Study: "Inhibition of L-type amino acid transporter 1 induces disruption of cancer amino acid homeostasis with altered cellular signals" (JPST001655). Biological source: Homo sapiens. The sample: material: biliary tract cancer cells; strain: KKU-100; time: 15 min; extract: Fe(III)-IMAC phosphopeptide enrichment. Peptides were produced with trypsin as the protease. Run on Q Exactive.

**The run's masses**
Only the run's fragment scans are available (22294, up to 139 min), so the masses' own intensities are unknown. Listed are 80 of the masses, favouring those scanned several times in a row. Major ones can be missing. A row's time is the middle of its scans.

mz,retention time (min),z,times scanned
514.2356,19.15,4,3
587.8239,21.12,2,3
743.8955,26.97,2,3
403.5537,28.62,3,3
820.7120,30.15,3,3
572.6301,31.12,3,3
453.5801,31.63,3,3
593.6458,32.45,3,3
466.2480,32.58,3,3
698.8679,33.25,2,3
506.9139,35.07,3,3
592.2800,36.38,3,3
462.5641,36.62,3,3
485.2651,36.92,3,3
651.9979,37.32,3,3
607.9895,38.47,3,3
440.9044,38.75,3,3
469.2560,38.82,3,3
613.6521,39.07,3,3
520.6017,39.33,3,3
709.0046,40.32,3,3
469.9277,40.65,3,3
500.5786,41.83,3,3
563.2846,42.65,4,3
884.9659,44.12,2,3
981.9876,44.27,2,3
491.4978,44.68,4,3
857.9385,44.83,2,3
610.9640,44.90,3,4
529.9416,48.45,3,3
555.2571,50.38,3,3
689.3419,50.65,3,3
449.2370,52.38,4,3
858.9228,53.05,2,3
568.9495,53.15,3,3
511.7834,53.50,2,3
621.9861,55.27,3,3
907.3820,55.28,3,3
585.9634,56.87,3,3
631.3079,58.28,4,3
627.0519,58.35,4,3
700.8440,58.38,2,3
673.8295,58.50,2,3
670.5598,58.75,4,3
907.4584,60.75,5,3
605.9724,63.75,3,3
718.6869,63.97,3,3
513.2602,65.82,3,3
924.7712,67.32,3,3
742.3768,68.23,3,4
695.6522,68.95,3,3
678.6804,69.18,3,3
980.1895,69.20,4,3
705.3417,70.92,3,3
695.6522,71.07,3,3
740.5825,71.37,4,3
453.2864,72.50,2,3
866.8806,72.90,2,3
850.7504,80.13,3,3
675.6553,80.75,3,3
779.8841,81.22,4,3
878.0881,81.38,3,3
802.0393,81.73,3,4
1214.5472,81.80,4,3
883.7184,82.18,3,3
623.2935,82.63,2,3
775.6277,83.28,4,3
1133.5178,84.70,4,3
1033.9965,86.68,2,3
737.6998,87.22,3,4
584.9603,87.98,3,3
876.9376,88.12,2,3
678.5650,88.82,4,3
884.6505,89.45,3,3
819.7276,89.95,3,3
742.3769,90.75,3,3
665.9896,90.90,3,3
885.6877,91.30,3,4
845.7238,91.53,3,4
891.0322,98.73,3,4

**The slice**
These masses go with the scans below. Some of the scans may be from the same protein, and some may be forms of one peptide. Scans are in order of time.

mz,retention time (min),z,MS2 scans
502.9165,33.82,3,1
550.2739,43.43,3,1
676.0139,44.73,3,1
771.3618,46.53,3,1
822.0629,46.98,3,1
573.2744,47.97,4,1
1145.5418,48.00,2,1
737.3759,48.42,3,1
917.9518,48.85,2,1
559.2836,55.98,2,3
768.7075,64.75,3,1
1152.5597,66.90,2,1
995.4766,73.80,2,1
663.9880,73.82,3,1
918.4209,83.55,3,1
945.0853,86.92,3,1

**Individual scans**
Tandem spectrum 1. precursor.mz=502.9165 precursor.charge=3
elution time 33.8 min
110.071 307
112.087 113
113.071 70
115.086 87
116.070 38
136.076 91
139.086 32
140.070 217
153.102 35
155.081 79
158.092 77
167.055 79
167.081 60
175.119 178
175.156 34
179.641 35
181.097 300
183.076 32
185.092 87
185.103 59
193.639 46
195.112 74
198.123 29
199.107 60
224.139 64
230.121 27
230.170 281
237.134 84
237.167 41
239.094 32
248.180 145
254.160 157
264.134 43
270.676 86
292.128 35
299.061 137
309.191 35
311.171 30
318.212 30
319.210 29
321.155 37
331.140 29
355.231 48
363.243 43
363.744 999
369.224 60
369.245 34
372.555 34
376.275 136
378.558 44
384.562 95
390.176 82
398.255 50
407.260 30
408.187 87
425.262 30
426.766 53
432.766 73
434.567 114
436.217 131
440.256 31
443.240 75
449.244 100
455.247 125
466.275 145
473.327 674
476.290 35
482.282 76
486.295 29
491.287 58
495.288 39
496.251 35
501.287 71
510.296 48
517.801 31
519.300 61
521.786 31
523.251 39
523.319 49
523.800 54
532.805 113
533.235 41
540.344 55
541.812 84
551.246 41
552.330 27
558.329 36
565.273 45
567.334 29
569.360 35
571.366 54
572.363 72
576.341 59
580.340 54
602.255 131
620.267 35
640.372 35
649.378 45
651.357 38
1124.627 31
Fragment annotation: -
Candidates, best first: no reliable match

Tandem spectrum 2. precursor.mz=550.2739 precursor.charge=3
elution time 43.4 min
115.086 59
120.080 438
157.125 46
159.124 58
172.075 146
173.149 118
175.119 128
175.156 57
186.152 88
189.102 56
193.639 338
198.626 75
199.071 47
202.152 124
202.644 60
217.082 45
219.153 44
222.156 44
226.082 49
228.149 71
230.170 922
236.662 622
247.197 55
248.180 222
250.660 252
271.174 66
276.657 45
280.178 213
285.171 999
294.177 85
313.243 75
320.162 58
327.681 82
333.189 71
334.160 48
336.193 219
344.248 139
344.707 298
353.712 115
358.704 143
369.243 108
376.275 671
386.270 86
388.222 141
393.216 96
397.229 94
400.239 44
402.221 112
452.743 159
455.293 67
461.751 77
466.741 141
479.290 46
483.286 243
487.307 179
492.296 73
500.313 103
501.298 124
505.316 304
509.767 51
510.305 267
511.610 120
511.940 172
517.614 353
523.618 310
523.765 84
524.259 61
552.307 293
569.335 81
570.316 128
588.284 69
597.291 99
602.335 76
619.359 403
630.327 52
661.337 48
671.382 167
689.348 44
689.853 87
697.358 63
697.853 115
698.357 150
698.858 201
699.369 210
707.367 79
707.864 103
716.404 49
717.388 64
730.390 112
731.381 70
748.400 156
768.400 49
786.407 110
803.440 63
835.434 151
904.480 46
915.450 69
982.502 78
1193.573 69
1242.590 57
Fragment annotation: [(120.080, "imm. F"), (193.639, "b1++"), (230.170, "whole tag"), (250.660, "b2++"), (285.171, "b3-H3PO4++"), (334.160, "b3++"), (358.704, "b4-H3PO4++"), (376.275, "y1"), (386.270, "b1"), (402.221, "b5-H3PO4++"), (466.741, "b6-H3PO4++"), (483.286, "b2-NH3"), (487.307, "y2-H2O"), (500.313, "b2"), (505.316, "y2"), (517.614, "p-H3PO4+++"), (523.765, "b7-H3PO4++"), (569.335, "b3-H3PO4"), (588.284, "b8-H3PO4++"), (602.335, "y3-NH3"), (619.359, "y3"), (716.404, "b4-H3PO4"), (730.390, "y4-H2O"), (731.381, "y4-NH3"), (748.400, "y4"), (803.440, "b5-H3PO4"), (835.434, "y5"), (982.502, "y6")]
Candidates, best first:
- (tmt)-RNS(ph)FSENEK(tmt)	near certain, 99%

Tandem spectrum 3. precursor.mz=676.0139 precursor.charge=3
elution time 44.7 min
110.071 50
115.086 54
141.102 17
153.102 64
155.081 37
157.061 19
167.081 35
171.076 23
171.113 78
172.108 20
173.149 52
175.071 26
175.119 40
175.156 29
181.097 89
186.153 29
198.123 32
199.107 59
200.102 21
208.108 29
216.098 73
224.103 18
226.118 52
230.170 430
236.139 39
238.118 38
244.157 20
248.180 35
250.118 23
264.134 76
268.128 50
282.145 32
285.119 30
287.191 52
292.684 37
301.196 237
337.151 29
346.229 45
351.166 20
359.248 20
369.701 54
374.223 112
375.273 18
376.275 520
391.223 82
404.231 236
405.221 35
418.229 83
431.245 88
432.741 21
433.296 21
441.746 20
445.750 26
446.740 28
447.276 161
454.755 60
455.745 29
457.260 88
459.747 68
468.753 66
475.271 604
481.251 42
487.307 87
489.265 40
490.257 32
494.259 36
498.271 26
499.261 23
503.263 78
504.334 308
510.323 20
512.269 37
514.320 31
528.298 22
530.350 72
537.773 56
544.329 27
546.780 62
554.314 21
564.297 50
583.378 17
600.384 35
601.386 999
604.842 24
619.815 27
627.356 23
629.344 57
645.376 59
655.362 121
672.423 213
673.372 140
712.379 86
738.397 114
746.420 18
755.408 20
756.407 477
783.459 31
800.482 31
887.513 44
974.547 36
Fragment annotation: [(157.061, "internal SS-H2O"), (171.113, "internal TP-CO"), (172.108, "internal QA-CO"), (175.071, "internal SS"), (181.097, "internal TP-H2O"), (198.123, "internal PQ-CO"), (199.107, "internal TP"), (200.102, "internal QA"), (216.098, "internal SQ"), (226.118, "internal PQ"), (230.170, "whole tag"), (244.157, "y2-NH3++"), (287.191, "b1"), (292.684, "y3-NH3++"), (301.196, "y3++"), (346.229, "a2"), (359.248, "y1-NH3"), (374.223, "b2"), (376.275, "y1"), (447.276, "a3"), (457.260, "b3-H2O"), (475.271, "b3"), (487.307, "y2-NH3"), (504.334, "y2"), (554.314, "b4-H2O"), (583.378, "y3-H2O"), (601.386, "y3"), (645.376, "a5"), (655.362, "b5-H2O"), (672.423, "y4"), (673.372, "b5"), (756.407, "b6-H3PO4"), (783.459, "y5-NH3"), (800.482, "y5"), (887.513, "y6"), (974.547, "y7")]
Candidates, best first:
- (tmt)-GSTPTT(ph)PTSSQAPQK(tmt)	very likely, 90%
- (tmt)-GSTPTTPT(ph)SSQAPQK(tmt)	long shot, 5%

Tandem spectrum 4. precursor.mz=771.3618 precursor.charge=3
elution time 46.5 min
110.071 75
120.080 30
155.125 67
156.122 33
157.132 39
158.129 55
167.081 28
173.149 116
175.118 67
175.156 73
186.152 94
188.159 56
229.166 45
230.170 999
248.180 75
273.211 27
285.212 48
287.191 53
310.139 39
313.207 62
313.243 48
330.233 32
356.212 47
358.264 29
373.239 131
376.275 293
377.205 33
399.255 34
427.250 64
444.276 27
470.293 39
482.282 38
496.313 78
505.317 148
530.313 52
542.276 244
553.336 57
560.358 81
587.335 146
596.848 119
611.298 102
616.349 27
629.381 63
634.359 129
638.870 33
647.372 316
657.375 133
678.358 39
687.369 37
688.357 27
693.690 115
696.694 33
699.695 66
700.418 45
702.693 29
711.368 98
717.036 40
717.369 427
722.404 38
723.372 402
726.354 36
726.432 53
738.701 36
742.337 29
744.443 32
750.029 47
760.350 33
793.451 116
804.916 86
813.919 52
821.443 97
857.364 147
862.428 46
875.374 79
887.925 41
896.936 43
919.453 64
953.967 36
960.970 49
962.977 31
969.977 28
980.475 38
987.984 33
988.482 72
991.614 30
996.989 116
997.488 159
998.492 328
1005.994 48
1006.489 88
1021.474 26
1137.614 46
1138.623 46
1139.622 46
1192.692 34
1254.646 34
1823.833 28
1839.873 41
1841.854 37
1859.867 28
Fragment annotation: [(230.170, "whole tag"), (358.264, "y1-H2O"), (376.275, "y1"), (377.205, "b1"), (427.250, "b2-CH4SO"), (496.313, "y4++"), (505.317, "y2"), (542.276, "b3-CH4SO"), (553.336, "y5++"), (596.848, "y6++"), (616.349, "y3-H2O"), (634.359, "y3"), (647.372, "y7++"), (738.701, "p-H3PO4+++"), (750.029, "p-CH4SO+++"), (804.916, "y10-H3PO4++"), (862.428, "y11-H3PO4++"), (919.453, "y12-H3PO4++"), (991.614, "y4"), (1192.692, "y6")]
Candidates, best first:
- (tmt)-M(ox)NDS(ph)MDTSNK(tmt)EEK(tmt)	near certain, 98%

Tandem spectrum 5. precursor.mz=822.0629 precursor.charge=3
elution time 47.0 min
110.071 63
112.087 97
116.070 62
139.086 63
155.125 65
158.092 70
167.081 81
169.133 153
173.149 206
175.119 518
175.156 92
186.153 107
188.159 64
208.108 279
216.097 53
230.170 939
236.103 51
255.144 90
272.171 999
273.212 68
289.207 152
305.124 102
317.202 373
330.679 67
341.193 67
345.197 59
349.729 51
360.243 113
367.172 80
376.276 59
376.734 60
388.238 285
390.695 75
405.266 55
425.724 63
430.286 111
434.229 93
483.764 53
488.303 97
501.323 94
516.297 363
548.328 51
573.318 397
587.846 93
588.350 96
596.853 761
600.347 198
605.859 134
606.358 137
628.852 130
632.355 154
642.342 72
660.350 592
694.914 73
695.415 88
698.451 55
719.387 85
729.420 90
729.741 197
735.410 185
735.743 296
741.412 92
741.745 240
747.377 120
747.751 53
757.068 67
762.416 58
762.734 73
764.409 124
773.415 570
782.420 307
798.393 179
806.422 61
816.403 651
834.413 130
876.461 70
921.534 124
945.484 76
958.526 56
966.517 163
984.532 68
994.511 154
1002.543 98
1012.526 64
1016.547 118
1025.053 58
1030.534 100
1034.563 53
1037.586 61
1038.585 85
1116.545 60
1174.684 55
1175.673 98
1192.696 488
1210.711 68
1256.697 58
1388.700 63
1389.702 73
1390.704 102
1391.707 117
Fragment annotation: [(112.087, "imm. R-NH3"), (158.092, "y1-NH3"), (175.119, "y1"), (230.170, "whole tag"), (255.144, "y2-NH3"), (272.171, "y2"), (289.207, "a1"), (317.202, "b1"), (341.193, "y3-H3PO4"), (349.729, "y4-H3PO4++"), (360.243, "a2"), (388.238, "b2"), (488.303, "a3"), (516.297, "b3"), (573.318, "b4"), (628.852, "y9-H3PO4++"), (632.355, "a5"), (642.342, "b5-H2O"), (660.350, "b5"), (698.451, "y4-H3PO4"), (719.387, "a6"), (747.377, "b6"), (816.403, "b7-H3PO4"), (1012.526, "b9-H3PO4"), (1256.697, "y9-H3PO4")]
Candidates, best first:
- (tmt)-SAQGSSS(ph)PVPSM(ox)VQK(tmt)S(ph)PR	very likely, 85%
- (tmt)-SAQGSSSPVPS(ph)M(ox)VQK(tmt)S(ph)PR	long shot, 10%

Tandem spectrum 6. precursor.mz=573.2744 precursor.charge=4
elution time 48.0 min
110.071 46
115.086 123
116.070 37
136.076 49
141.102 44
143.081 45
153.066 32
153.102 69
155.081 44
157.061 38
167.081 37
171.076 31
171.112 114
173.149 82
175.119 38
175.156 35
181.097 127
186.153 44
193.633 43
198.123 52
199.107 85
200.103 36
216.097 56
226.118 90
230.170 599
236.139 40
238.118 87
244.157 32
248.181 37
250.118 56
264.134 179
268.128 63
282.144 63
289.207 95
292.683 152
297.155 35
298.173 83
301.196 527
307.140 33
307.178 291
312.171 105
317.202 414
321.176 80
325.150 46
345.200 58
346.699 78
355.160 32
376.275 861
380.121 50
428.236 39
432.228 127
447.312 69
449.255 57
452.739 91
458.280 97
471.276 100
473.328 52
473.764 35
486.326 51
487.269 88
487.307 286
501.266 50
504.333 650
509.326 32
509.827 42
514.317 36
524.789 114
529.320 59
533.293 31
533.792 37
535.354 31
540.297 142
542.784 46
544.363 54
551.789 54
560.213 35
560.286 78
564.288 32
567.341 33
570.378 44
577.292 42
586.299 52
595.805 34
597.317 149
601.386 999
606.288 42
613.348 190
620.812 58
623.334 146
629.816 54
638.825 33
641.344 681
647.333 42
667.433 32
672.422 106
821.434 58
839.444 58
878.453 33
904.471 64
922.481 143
Fragment annotation: [(155.081, "internal PG"), (171.112, "internal TP-CO"), (181.097, "internal TP-H2O"), (198.123, "internal PQ-CO"), (199.107, "internal TP"), (200.103, "internal QA"), (216.097, "internal SQ"), (226.118, "internal PQ"), (230.170, "whole tag"), (244.157, "y2-NH3++"), (289.207, "a1"), (292.683, "y3-NH3++"), (297.155, "internal QAP"), (301.196, "y3++"), (317.202, "b1"), (376.275, "y1"), (380.121, "internal PTT(ph)"), (471.276, "b3"), (486.326, "y2-H2O"), (487.307, "y2-NH3"), (504.333, "y2"), (540.297, "b4-H3PO4"), (601.386, "y3"), (641.344, "b5-H3PO4"), (672.422, "y4"), (839.444, "b7-H3PO4")]
Candidates, best first:
- (tmt)-SPGS(ph)TPTT(ph)PTSSQAPQK(tmt)	toss-up, 40%
- (tmt)-SPGST(ph)PTT(ph)PTSSQAPQK(tmt)	long shot, 30%
- (tmt)-SPGS(ph)TPTTPT(ph)SSQAPQK(tmt)	long shot, 5%
- (tmt)-SPGS(ph)TPTTPTS(ph)SQAPQK(tmt)	long shot, 5%

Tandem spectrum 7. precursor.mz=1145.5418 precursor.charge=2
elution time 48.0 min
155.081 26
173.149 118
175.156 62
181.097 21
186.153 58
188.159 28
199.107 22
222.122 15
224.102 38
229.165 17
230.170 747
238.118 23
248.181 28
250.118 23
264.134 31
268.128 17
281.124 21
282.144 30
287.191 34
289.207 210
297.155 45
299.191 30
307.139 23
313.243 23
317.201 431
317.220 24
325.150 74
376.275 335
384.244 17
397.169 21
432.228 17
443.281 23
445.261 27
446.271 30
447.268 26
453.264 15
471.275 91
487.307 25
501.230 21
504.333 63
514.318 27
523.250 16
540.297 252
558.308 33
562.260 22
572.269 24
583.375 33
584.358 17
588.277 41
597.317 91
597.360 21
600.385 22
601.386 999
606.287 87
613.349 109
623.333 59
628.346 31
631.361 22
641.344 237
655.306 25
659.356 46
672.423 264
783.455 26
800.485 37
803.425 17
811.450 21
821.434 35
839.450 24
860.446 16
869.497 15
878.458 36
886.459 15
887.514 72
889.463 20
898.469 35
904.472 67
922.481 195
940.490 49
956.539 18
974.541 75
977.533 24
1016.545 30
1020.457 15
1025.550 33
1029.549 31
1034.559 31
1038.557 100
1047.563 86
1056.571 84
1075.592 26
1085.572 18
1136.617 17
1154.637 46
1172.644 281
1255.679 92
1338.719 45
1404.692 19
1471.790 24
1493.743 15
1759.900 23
Compared with scan 3, this peptide measures about 264.05 Da heavier. Shared peaks include scan 3's y1, y2, y3, y4, y5, y6 and y7.
Fragment annotation: [(155.081, "internal PG"), (181.097, "internal TP-H2O"), (199.107, "internal TP"), (230.170, "whole tag"), (289.207, "a1"), (297.155, "internal QAP"), (317.201, "b1"), (376.275, "y1"), (443.281, "a3"), (453.264, "b3-H2O"), (471.275, "b3"), (487.307, "y2-NH3"), (501.230, "internal PTSSQ"), (504.333, "y2"), (540.297, "b4-H2O"), (558.308, "b4"), (572.269, "internal PTSSQA"), (583.375, "y3-H2O"), (584.358, "y3-NH3"), (601.386, "y3"), (628.346, "y10-H3PO4++"), (631.361, "a5"), (641.344, "b5-H2O"), (659.356, "b5"), (672.423, "y4"), (783.455, "y5-NH3"), (800.485, "y5"), (839.450, "b7-H3PO4"), (869.497, "y6-H2O"), (887.514, "y6"), (956.539, "y7-H2O"), (974.541, "y7"), (1020.457, "b8-H3PO4"), (1075.592, "y8"), (1154.637, "y9-H2O"), (1172.644, "y9"), (1255.679, "y10-H3PO4")]
Candidates, best first:
- (tmt)-SPGSTPT(ph)T(ph)PTSSQAPQK(tmt)	likely, 70%
- (tmt)-SPGST(ph)PTT(ph)PTSSQAPQK(tmt)	long shot, 30%

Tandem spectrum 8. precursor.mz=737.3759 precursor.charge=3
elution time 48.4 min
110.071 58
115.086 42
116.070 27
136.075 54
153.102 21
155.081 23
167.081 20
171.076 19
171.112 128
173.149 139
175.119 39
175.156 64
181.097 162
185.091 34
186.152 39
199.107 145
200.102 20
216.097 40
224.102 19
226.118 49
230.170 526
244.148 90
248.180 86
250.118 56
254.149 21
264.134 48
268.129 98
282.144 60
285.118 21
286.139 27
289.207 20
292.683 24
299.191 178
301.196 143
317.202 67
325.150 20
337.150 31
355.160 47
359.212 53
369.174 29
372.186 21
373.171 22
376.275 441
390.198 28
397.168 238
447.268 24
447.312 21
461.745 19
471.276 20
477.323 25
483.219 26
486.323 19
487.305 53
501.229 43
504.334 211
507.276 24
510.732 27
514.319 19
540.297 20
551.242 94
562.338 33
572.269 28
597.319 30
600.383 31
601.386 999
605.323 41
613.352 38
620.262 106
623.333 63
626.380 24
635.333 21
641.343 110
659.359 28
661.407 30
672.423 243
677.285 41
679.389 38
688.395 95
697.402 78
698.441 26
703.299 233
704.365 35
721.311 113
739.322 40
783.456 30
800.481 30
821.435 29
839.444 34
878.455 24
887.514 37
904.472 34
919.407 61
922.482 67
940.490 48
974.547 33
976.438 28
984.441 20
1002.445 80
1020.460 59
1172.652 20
Compared with scan 3, the neutral mass is about 184.09 Da heavier. Shared peaks include that scan's y1, y2, y3, y3++, y4, y5, y6 and y7.
Fragment annotation: [(155.081, "internal PG"), (171.112, "internal TP-CO"), (181.097, "internal TP-H2O"), (199.107, "internal TP"), (200.102, "internal QA"), (216.097, "internal SQ"), (226.118, "internal PQ"), (230.170, "whole tag"), (268.129, "internal STP-H2O"), (286.139, "internal STP"), (292.683, "y3-NH3++"), (301.196, "y3++"), (369.174, "a1"), (373.171, "internal PTSS"), (376.275, "y1"), (397.168, "b1"), (486.323, "y2-H2O"), (487.305, "y2-NH3"), (501.229, "internal PTSSQ"), (504.334, "y2"), (540.297, "b4-H3PO4"), (551.242, "b3"), (572.269, "internal PTSSQA"), (601.386, "y3"), (605.323, "y16+++"), (620.262, "b4-H2O"), (641.343, "b5-H3PO4"), (672.423, "y4"), (721.311, "b5-H2O"), (739.322, "b5"), (783.456, "y5-NH3"), (800.481, "y5"), (821.435, "y14-H2O++"), (839.444, "b7-H3PO4"), (887.514, "y6"), (919.407, "b7-H2O"), (940.490, "b8-H3PO4"), (974.547, "y7"), (1020.460, "b8-H2O"), (1172.652, "y9")]
Candidates, best first:
- (tmt)-S(ph)PGSTPTTPTSSQAPQK(tmt)	likely, 80%
- (tmt)-SPGST(ph)PTTPTSSQAPQK(tmt)	long shot, 10%
- (tmt)-SPGS(ph)TPTTPTSSQAPQK(tmt)	long shot, 10%

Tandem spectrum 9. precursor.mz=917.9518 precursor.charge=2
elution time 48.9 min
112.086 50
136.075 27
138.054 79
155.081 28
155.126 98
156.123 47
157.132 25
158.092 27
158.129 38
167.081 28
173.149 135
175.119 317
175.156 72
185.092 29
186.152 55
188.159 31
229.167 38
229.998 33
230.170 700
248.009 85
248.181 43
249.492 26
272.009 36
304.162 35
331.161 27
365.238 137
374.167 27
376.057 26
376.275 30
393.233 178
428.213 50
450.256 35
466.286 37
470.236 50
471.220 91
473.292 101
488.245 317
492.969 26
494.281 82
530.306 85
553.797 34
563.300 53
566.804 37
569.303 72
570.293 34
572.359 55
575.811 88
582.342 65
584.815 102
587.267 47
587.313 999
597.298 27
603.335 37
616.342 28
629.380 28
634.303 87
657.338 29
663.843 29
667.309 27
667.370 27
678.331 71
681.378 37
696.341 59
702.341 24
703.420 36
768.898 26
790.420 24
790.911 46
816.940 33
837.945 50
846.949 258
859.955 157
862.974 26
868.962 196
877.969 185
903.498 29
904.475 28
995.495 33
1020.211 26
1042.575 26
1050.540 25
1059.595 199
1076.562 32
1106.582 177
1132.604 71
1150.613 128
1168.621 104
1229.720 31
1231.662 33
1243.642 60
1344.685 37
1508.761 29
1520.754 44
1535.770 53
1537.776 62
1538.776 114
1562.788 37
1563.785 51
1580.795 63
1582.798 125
Fragment annotation: [(112.086, "imm. R-NH3"), (136.075, "imm. Y"), (158.092, "y1-NH3"), (167.081, "internal PS-H2O"), (175.119, "y1"), (185.092, "internal PS"), (230.170, "whole tag"), (304.162, "y2"), (365.238, "a1"), (374.167, "y3-NH3"), (393.233, "b1"), (466.286, "a2"), (470.236, "y4-H2O"), (471.220, "y4-NH3"), (473.292, "internal DK(tmt)"), (488.245, "y4"), (494.281, "b2"), (530.306, "y7++"), (563.300, "b3-H3PO4"), (569.303, "y5-H2O"), (570.293, "y5-NH3"), (572.359, "internal K(tmt)DV"), (575.811, "b6-H3PO4++"), (587.313, "y5"), (678.331, "b4-H3PO4"), (702.341, "y6"), (868.962, "p-H3PO4++"), (1042.575, "y7-NH3"), (1059.595, "y7"), (1150.613, "b6-H3PO4"), (1243.642, "y9-H3PO4"), (1344.685, "y10-H3PO4")]
Candidates, best first:
- (tmt)-YTS(ph)DK(tmt)DVPSER	near certain, 99%

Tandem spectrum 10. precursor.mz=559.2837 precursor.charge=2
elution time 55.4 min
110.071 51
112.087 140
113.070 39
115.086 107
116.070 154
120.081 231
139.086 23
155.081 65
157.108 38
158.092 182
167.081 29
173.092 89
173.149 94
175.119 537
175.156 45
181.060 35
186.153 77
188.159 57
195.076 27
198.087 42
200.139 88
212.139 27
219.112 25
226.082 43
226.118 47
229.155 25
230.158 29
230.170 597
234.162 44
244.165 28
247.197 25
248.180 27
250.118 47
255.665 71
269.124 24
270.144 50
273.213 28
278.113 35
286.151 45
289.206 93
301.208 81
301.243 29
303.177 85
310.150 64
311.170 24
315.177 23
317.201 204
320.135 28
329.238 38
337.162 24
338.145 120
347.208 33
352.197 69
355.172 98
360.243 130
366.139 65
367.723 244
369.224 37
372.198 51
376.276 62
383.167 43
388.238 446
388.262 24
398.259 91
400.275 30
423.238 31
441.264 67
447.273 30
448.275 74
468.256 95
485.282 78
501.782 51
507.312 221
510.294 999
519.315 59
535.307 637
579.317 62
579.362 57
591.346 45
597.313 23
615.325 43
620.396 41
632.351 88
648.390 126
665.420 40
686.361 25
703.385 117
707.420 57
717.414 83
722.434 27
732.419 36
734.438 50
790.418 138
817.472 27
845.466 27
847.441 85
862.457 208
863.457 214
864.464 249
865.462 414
Fragment annotation: [(112.087, "imm. R-NH3"), (120.081, "imm. F"), (157.108, "y1-H2O"), (158.092, "y1-NH3"), (175.119, "y1"), (219.112, "internal AF"), (230.170, "whole tag"), (286.151, "y2-NH3"), (289.206, "a1"), (303.177, "y2"), (317.201, "b1"), (352.197, "y6-H3PO4++"), (360.243, "a2"), (372.198, "y3-H3PO4"), (388.238, "b2"), (485.282, "y4-H3PO4"), (507.312, "a3"), (510.294, "p-H3PO4++"), (535.307, "b3"), (620.396, "a4"), (632.351, "y5-H3PO4"), (648.390, "b4"), (703.385, "y6-H3PO4"), (717.414, "b5-H3PO4"), (845.466, "b6-H3PO4")]
Candidates, best first:
- (tmt)-SAFLS(ph)QR	near certain, 99%

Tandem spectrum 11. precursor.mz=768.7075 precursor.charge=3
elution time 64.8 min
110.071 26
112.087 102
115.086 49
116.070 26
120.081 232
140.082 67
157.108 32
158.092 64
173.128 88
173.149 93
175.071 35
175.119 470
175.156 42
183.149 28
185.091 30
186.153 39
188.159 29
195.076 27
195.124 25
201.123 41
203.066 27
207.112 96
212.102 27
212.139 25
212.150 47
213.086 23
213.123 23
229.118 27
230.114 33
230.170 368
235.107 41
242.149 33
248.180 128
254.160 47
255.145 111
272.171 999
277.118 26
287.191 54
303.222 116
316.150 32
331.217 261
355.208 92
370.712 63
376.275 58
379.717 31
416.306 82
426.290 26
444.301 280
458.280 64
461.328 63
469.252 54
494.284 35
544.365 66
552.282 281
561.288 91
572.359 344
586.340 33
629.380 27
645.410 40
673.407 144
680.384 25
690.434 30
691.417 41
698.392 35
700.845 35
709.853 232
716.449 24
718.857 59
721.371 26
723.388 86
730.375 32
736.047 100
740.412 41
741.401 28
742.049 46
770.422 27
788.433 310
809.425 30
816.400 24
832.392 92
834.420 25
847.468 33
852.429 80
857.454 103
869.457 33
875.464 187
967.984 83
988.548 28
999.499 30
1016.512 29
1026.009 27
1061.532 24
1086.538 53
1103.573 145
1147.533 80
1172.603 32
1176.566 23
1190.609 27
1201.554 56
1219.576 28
Fragment annotation: [(112.087, "imm. R-NH3"), (120.081, "imm. F"), (157.108, "y1-H2O"), (158.092, "y1-NH3"), (173.128, "internal SI-CO"), (175.071, "internal DS-CO"), (175.119, "y1"), (201.123, "internal SI"), (203.066, "internal DS"), (207.112, "internal SF-CO"), (212.102, "internal QT-H2O"), (229.118, "internal ID"), (230.114, "internal QT"), (230.170, "whole tag"), (235.107, "internal SF"), (242.149, "internal LQ"), (254.160, "y2-H2O"), (255.145, "y2-NH3"), (272.171, "y2"), (277.118, "internal FE"), (303.222, "a1"), (316.150, "internal DSI"), (331.217, "b1"), (355.208, "y3-H3PO4"), (370.712, "y6-H3PO4++"), (416.306, "a2"), (426.290, "b2-H2O"), (444.301, "b2"), (544.365, "a3"), (552.282, "y9-H3PO4++"), (572.359, "b3"), (645.410, "a4"), (673.407, "b4"), (709.853, "y12-H3PO4++"), (736.047, "p-H3PO4+++"), (740.412, "y6-H3PO4"), (770.422, "b5-H2O"), (788.433, "b5"), (847.468, "a6"), (857.454, "b6-H2O"), (869.457, "y7-H3PO4"), (875.464, "b6"), (967.984, "b15-H3PO4++"), (988.548, "b7"), (1103.573, "b8"), (1172.603, "b9-H2O"), (1190.609, "b9")]
Candidates, best first:
- (tmt)-TLQTDSIDSFETQRT(ph)PR	near certain, 98%

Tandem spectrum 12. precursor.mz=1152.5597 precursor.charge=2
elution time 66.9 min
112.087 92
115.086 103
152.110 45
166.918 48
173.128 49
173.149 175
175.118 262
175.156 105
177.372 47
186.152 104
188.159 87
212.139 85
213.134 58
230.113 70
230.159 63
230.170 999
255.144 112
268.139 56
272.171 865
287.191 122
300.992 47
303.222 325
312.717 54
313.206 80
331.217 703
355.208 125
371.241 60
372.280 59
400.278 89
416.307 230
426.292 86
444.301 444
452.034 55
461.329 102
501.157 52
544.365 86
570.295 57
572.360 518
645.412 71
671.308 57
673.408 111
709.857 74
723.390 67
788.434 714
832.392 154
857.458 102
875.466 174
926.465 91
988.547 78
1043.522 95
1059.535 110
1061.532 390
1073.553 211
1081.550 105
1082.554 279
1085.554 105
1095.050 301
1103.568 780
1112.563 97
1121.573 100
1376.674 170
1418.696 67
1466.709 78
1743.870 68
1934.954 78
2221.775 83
Same neutral mass as scan 11, in a different charge state, but 2 min later. Shared peaks include scan 11's b3, b4, b5, b6, b7, b8, y1 and y2.
Fragment annotation: [(112.087, "imm. R-NH3"), (175.118, "y1"), (230.113, "internal QT"), (230.170, "whole tag"), (255.144, "y2-NH3"), (272.171, "y2"), (303.222, "a1"), (331.217, "b1"), (355.208, "y3-H3PO4"), (416.307, "a2"), (426.292, "b2-H2O"), (444.301, "b2"), (544.365, "a3"), (572.360, "b3"), (645.412, "a4"), (673.408, "b4"), (709.857, "y12-H3PO4++"), (788.434, "b5"), (857.458, "b6-H2O"), (875.466, "b6"), (926.465, "b14++"), (988.547, "b7"), (1103.568, "b8"), (1418.696, "y12-H3PO4"), (1466.709, "b11"), (1934.954, "b15-H3PO4")]
Candidates, best first:
- (tmt)-TLQTDSIDSFETQRT(ph)PR	near certain, 99%

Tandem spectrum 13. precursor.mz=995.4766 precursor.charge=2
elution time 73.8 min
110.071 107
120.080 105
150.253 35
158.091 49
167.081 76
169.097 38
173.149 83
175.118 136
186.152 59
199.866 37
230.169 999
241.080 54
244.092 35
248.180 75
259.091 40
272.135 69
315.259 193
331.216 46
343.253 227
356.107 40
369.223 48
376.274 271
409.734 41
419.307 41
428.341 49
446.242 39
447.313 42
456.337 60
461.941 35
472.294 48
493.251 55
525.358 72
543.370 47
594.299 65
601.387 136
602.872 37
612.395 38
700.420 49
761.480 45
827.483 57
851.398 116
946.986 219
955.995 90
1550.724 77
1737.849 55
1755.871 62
Fragment annotation: [(120.080, "imm. F"), (158.091, "y1-NH3"), (175.118, "y1"), (230.169, "whole tag"), (272.135, "y2-NH3"), (315.259, "a1"), (343.253, "b1"), (428.341, "a2"), (456.337, "b2"), (493.251, "y4"), (525.358, "b3-H2O"), (543.370, "b3"), (594.299, "y5"), (612.395, "b4-H3PO4"), (827.483, "b6-H3PO4"), (851.398, "y7")]
Candidates, best first:
- (tmt)-LISS(ph)SQVDQETGFNR	toss-up, 60%
- (tmt)-LISSS(ph)QVDQETGFNR	long shot, 30%
- (tmt)-LIS(ph)SSQVDQETGFNR	long shot, 10%

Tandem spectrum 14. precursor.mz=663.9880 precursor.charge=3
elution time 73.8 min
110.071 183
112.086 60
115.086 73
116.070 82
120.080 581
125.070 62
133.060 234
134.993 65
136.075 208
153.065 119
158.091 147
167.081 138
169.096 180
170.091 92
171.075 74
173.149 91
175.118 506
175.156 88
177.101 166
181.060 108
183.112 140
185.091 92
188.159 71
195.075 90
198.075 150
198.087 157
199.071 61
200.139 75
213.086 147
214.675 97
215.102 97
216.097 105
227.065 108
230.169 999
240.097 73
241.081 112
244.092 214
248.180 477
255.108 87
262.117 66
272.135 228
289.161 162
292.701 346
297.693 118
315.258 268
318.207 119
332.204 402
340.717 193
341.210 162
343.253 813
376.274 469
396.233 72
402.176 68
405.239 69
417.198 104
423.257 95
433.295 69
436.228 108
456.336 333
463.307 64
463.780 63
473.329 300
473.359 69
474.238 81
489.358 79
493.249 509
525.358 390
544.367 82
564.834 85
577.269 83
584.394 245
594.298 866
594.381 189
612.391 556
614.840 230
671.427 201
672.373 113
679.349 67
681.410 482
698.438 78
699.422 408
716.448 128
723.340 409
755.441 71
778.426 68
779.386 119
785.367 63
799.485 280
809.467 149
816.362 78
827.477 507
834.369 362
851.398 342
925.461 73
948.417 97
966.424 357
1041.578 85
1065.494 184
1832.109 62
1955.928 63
Fragment annotation: [(112.086, "imm. R-NH3"), (120.080, "imm. F"), (158.091, "y1-NH3"), (175.118, "y1"), (198.087, "internal SQ-H2O"), (215.102, "internal VD"), (216.097, "internal SQ"), (230.169, "whole tag"), (244.092, "internal DQ"), (262.117, "internal FN"), (272.135, "y2-NH3"), (289.161, "y2"), (315.258, "a1"), (343.253, "b1"), (417.198, "y7-H2O++"), (436.228, "y3"), (456.336, "b2"), (493.249, "y4"), (525.358, "b3-H3PO4"), (577.269, "y5-NH3"), (594.298, "y5"), (612.391, "b4-H3PO4"), (699.422, "b5-H3PO4"), (723.340, "y6"), (779.386, "b5-H2O"), (827.477, "b6-H3PO4"), (834.369, "y7-NH3"), (851.398, "y7"), (925.461, "b6"), (948.417, "y8-H2O"), (966.424, "y8"), (1041.578, "b8-H3PO4"), (1065.494, "y9")]
Candidates, best first:
- (tmt)-LIS(ph)SSQVDQETGFNR	very likely, 90%
- (tmt)-LISS(ph)SQVDQETGFNR	long shot, 5%

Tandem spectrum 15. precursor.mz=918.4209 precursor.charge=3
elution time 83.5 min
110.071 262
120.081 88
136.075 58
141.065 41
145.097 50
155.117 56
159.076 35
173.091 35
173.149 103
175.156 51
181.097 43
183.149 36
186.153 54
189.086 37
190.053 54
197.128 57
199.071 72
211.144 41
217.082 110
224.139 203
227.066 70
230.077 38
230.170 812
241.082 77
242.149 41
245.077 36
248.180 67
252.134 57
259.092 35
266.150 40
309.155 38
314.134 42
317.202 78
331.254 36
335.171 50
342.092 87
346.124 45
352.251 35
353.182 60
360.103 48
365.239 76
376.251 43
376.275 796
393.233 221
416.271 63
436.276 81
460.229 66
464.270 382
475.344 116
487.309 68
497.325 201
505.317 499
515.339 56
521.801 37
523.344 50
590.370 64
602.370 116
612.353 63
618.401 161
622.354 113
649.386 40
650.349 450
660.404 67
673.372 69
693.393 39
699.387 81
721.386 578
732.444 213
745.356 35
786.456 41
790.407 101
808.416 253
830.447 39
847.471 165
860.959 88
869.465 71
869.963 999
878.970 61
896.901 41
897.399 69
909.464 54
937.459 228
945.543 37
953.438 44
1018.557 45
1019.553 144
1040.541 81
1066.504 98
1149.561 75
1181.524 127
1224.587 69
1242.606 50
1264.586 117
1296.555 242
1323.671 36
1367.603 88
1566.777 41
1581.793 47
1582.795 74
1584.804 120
Fragment annotation: [(136.075, "imm. Y"), (141.065, "internal AS-H2O"), (145.097, "internal TA-CO"), (159.076, "internal AS"), (173.091, "internal TA"), (189.086, "internal SE-CO"), (199.071, "internal SE-H2O"), (217.082, "internal SE"), (227.066, "internal ED-H2O"), (230.077, "internal DN"), (230.170, "whole tag"), (241.082, "internal EE-H2O"), (245.077, "internal ED"), (259.092, "internal EE"), (342.092, "internal EDD-H2O"), (346.124, "internal SEE"), (360.103, "internal EDD"), (365.239, "a1"), (376.275, "y1"), (393.233, "b1"), (436.276, "a2"), (464.270, "b2"), (487.309, "y2-H2O"), (505.317, "y2"), (618.401, "y3"), (622.354, "a3"), (650.349, "b3"), (693.393, "a4"), (721.386, "b4"), (732.444, "y4"), (790.407, "b5-H2O"), (808.416, "b5"), (830.447, "y5-NH3"), (847.471, "y5"), (909.464, "a6"), (937.459, "b6"), (1019.553, "y7"), (1066.504, "b7"), (1181.524, "b8"), (1296.555, "b9"), (1367.603, "b10")]
Candidates, best first:
- (tmt)-YAWASEEDDASS(ph)LTADNLEK(tmt)	toss-up, 55%
- (tmt)-YAWASEEDDAS(ph)SLTADNLEK(tmt)	toss-up, 45%

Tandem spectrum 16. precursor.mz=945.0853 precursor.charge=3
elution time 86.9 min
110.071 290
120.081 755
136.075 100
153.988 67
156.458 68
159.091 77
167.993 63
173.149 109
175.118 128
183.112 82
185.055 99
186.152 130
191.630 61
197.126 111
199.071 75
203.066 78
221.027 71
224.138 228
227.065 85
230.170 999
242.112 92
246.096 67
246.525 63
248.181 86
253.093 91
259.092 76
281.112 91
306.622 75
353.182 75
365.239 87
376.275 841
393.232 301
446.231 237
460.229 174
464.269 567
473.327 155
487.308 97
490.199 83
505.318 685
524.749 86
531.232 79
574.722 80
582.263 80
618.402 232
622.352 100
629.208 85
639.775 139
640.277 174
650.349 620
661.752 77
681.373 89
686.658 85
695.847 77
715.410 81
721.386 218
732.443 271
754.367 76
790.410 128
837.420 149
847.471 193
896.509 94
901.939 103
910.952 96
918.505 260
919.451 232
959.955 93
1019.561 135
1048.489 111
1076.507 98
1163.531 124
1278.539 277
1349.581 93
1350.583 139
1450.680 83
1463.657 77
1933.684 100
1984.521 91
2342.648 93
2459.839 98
Fragment annotation: [(136.075, "imm. Y"), (159.091, "imm. W"), (230.170, "whole tag"), (259.092, "internal EE"), (365.239, "a1"), (376.275, "y1"), (393.232, "b1"), (464.269, "b2"), (487.308, "y2-H2O"), (505.318, "y2"), (618.402, "y3"), (622.352, "a3"), (650.349, "b3"), (721.386, "b4"), (732.443, "y4"), (790.410, "b5-H3PO4"), (847.471, "y5"), (918.505, "y6"), (919.451, "b6-H3PO4"), (1019.561, "y7"), (1048.489, "b7-H3PO4"), (1278.539, "b9-H3PO4"), (1349.581, "b10-H3PO4"), (1350.583, "b10-H3PO4 iso1")]
Candidates, best first:
- (tmt)-YAWAS(ph)EEDDASS(ph)LTADNLEK(tmt)	toss-up, 50%
- (tmt)-YAWAS(ph)EEDDAS(ph)SLTADNLEK(tmt)	toss-up, 40%

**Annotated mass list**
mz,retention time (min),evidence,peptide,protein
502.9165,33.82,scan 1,unassigned,-
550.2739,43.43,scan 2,(tmt)-RNS(ph)FSENEK(tmt),CWC22
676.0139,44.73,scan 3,(tmt)-GSTPTT(ph)PTSSQAPQK(tmt) (site uncertain),NUP214
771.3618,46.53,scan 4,(tmt)-M(ox)NDS(ph)MDTSNK(tmt)EEK(tmt),RB1
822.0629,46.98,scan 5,(tmt)-SAQGSSS(ph)PVPSM(ox)VQK(tmt)S(ph)PR (site uncertain),NUP214
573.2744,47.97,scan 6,(tmt)-SPGS(ph)TPTT(ph)PTSSQAPQK(tmt) (only a guess),"NUP214, if the peptide is right"
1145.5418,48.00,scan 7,(tmt)-SPGSTPT(ph)T(ph)PTSSQAPQK(tmt) (site uncertain),NUP214
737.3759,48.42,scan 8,(tmt)-S(ph)PGSTPTTPTSSQAPQK(tmt) (site uncertain),NUP214
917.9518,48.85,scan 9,(tmt)-YTS(ph)DK(tmt)DVPSER,CWC22
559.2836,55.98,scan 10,(tmt)-SAFLS(ph)QR,NUP214
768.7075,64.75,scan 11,(tmt)-TLQTDSIDSFETQRT(ph)PR,RB1
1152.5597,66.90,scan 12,(tmt)-TLQTDSIDSFETQRT(ph)PR,RB1
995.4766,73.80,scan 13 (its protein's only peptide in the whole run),(tmt)-LISS(ph)SQVDQETGFNR (site uncertain),PJA2 (rests on one peptide)
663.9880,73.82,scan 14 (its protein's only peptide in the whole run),(tmt)-LIS(ph)SSQVDQETGFNR (site uncertain),PJA2 (rests on one peptide)
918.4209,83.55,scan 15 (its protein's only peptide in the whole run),(tmt)-YAWASEEDDASS(ph)LTADNLEK(tmt) (site uncertain),a variant or close relative of CEP131 (rests on one peptide)
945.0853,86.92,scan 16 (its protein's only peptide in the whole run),(tmt)-YAWAS(ph)EEDDASS(ph)LTADNLEK(tmt) (site uncertain),a variant or close relative of CEP131 (rests on one peptide)

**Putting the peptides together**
- Scans 2 and 9: 2 peptides of Pre-mRNA-splicing factor CWC22 homolog (CWC22, Q9HCG8). These scans cover residues 784-794 and 827-835 of its 908 residues.
- Scans 3, 5, 7, 8 and 10: 4 peptides of Nuclear pore complex protein Nup214 (NUP214, P35658). These scans cover residues 430-446, 651-668 and 970-976 of its 2090 residues. Scan 6 may belong here too.
- Scans 4, 11 and 12: 2 peptides of Retinoblastoma-associated protein (RB1, P06400). These scans cover residues 342-358 and 916-928 of its 928 residues.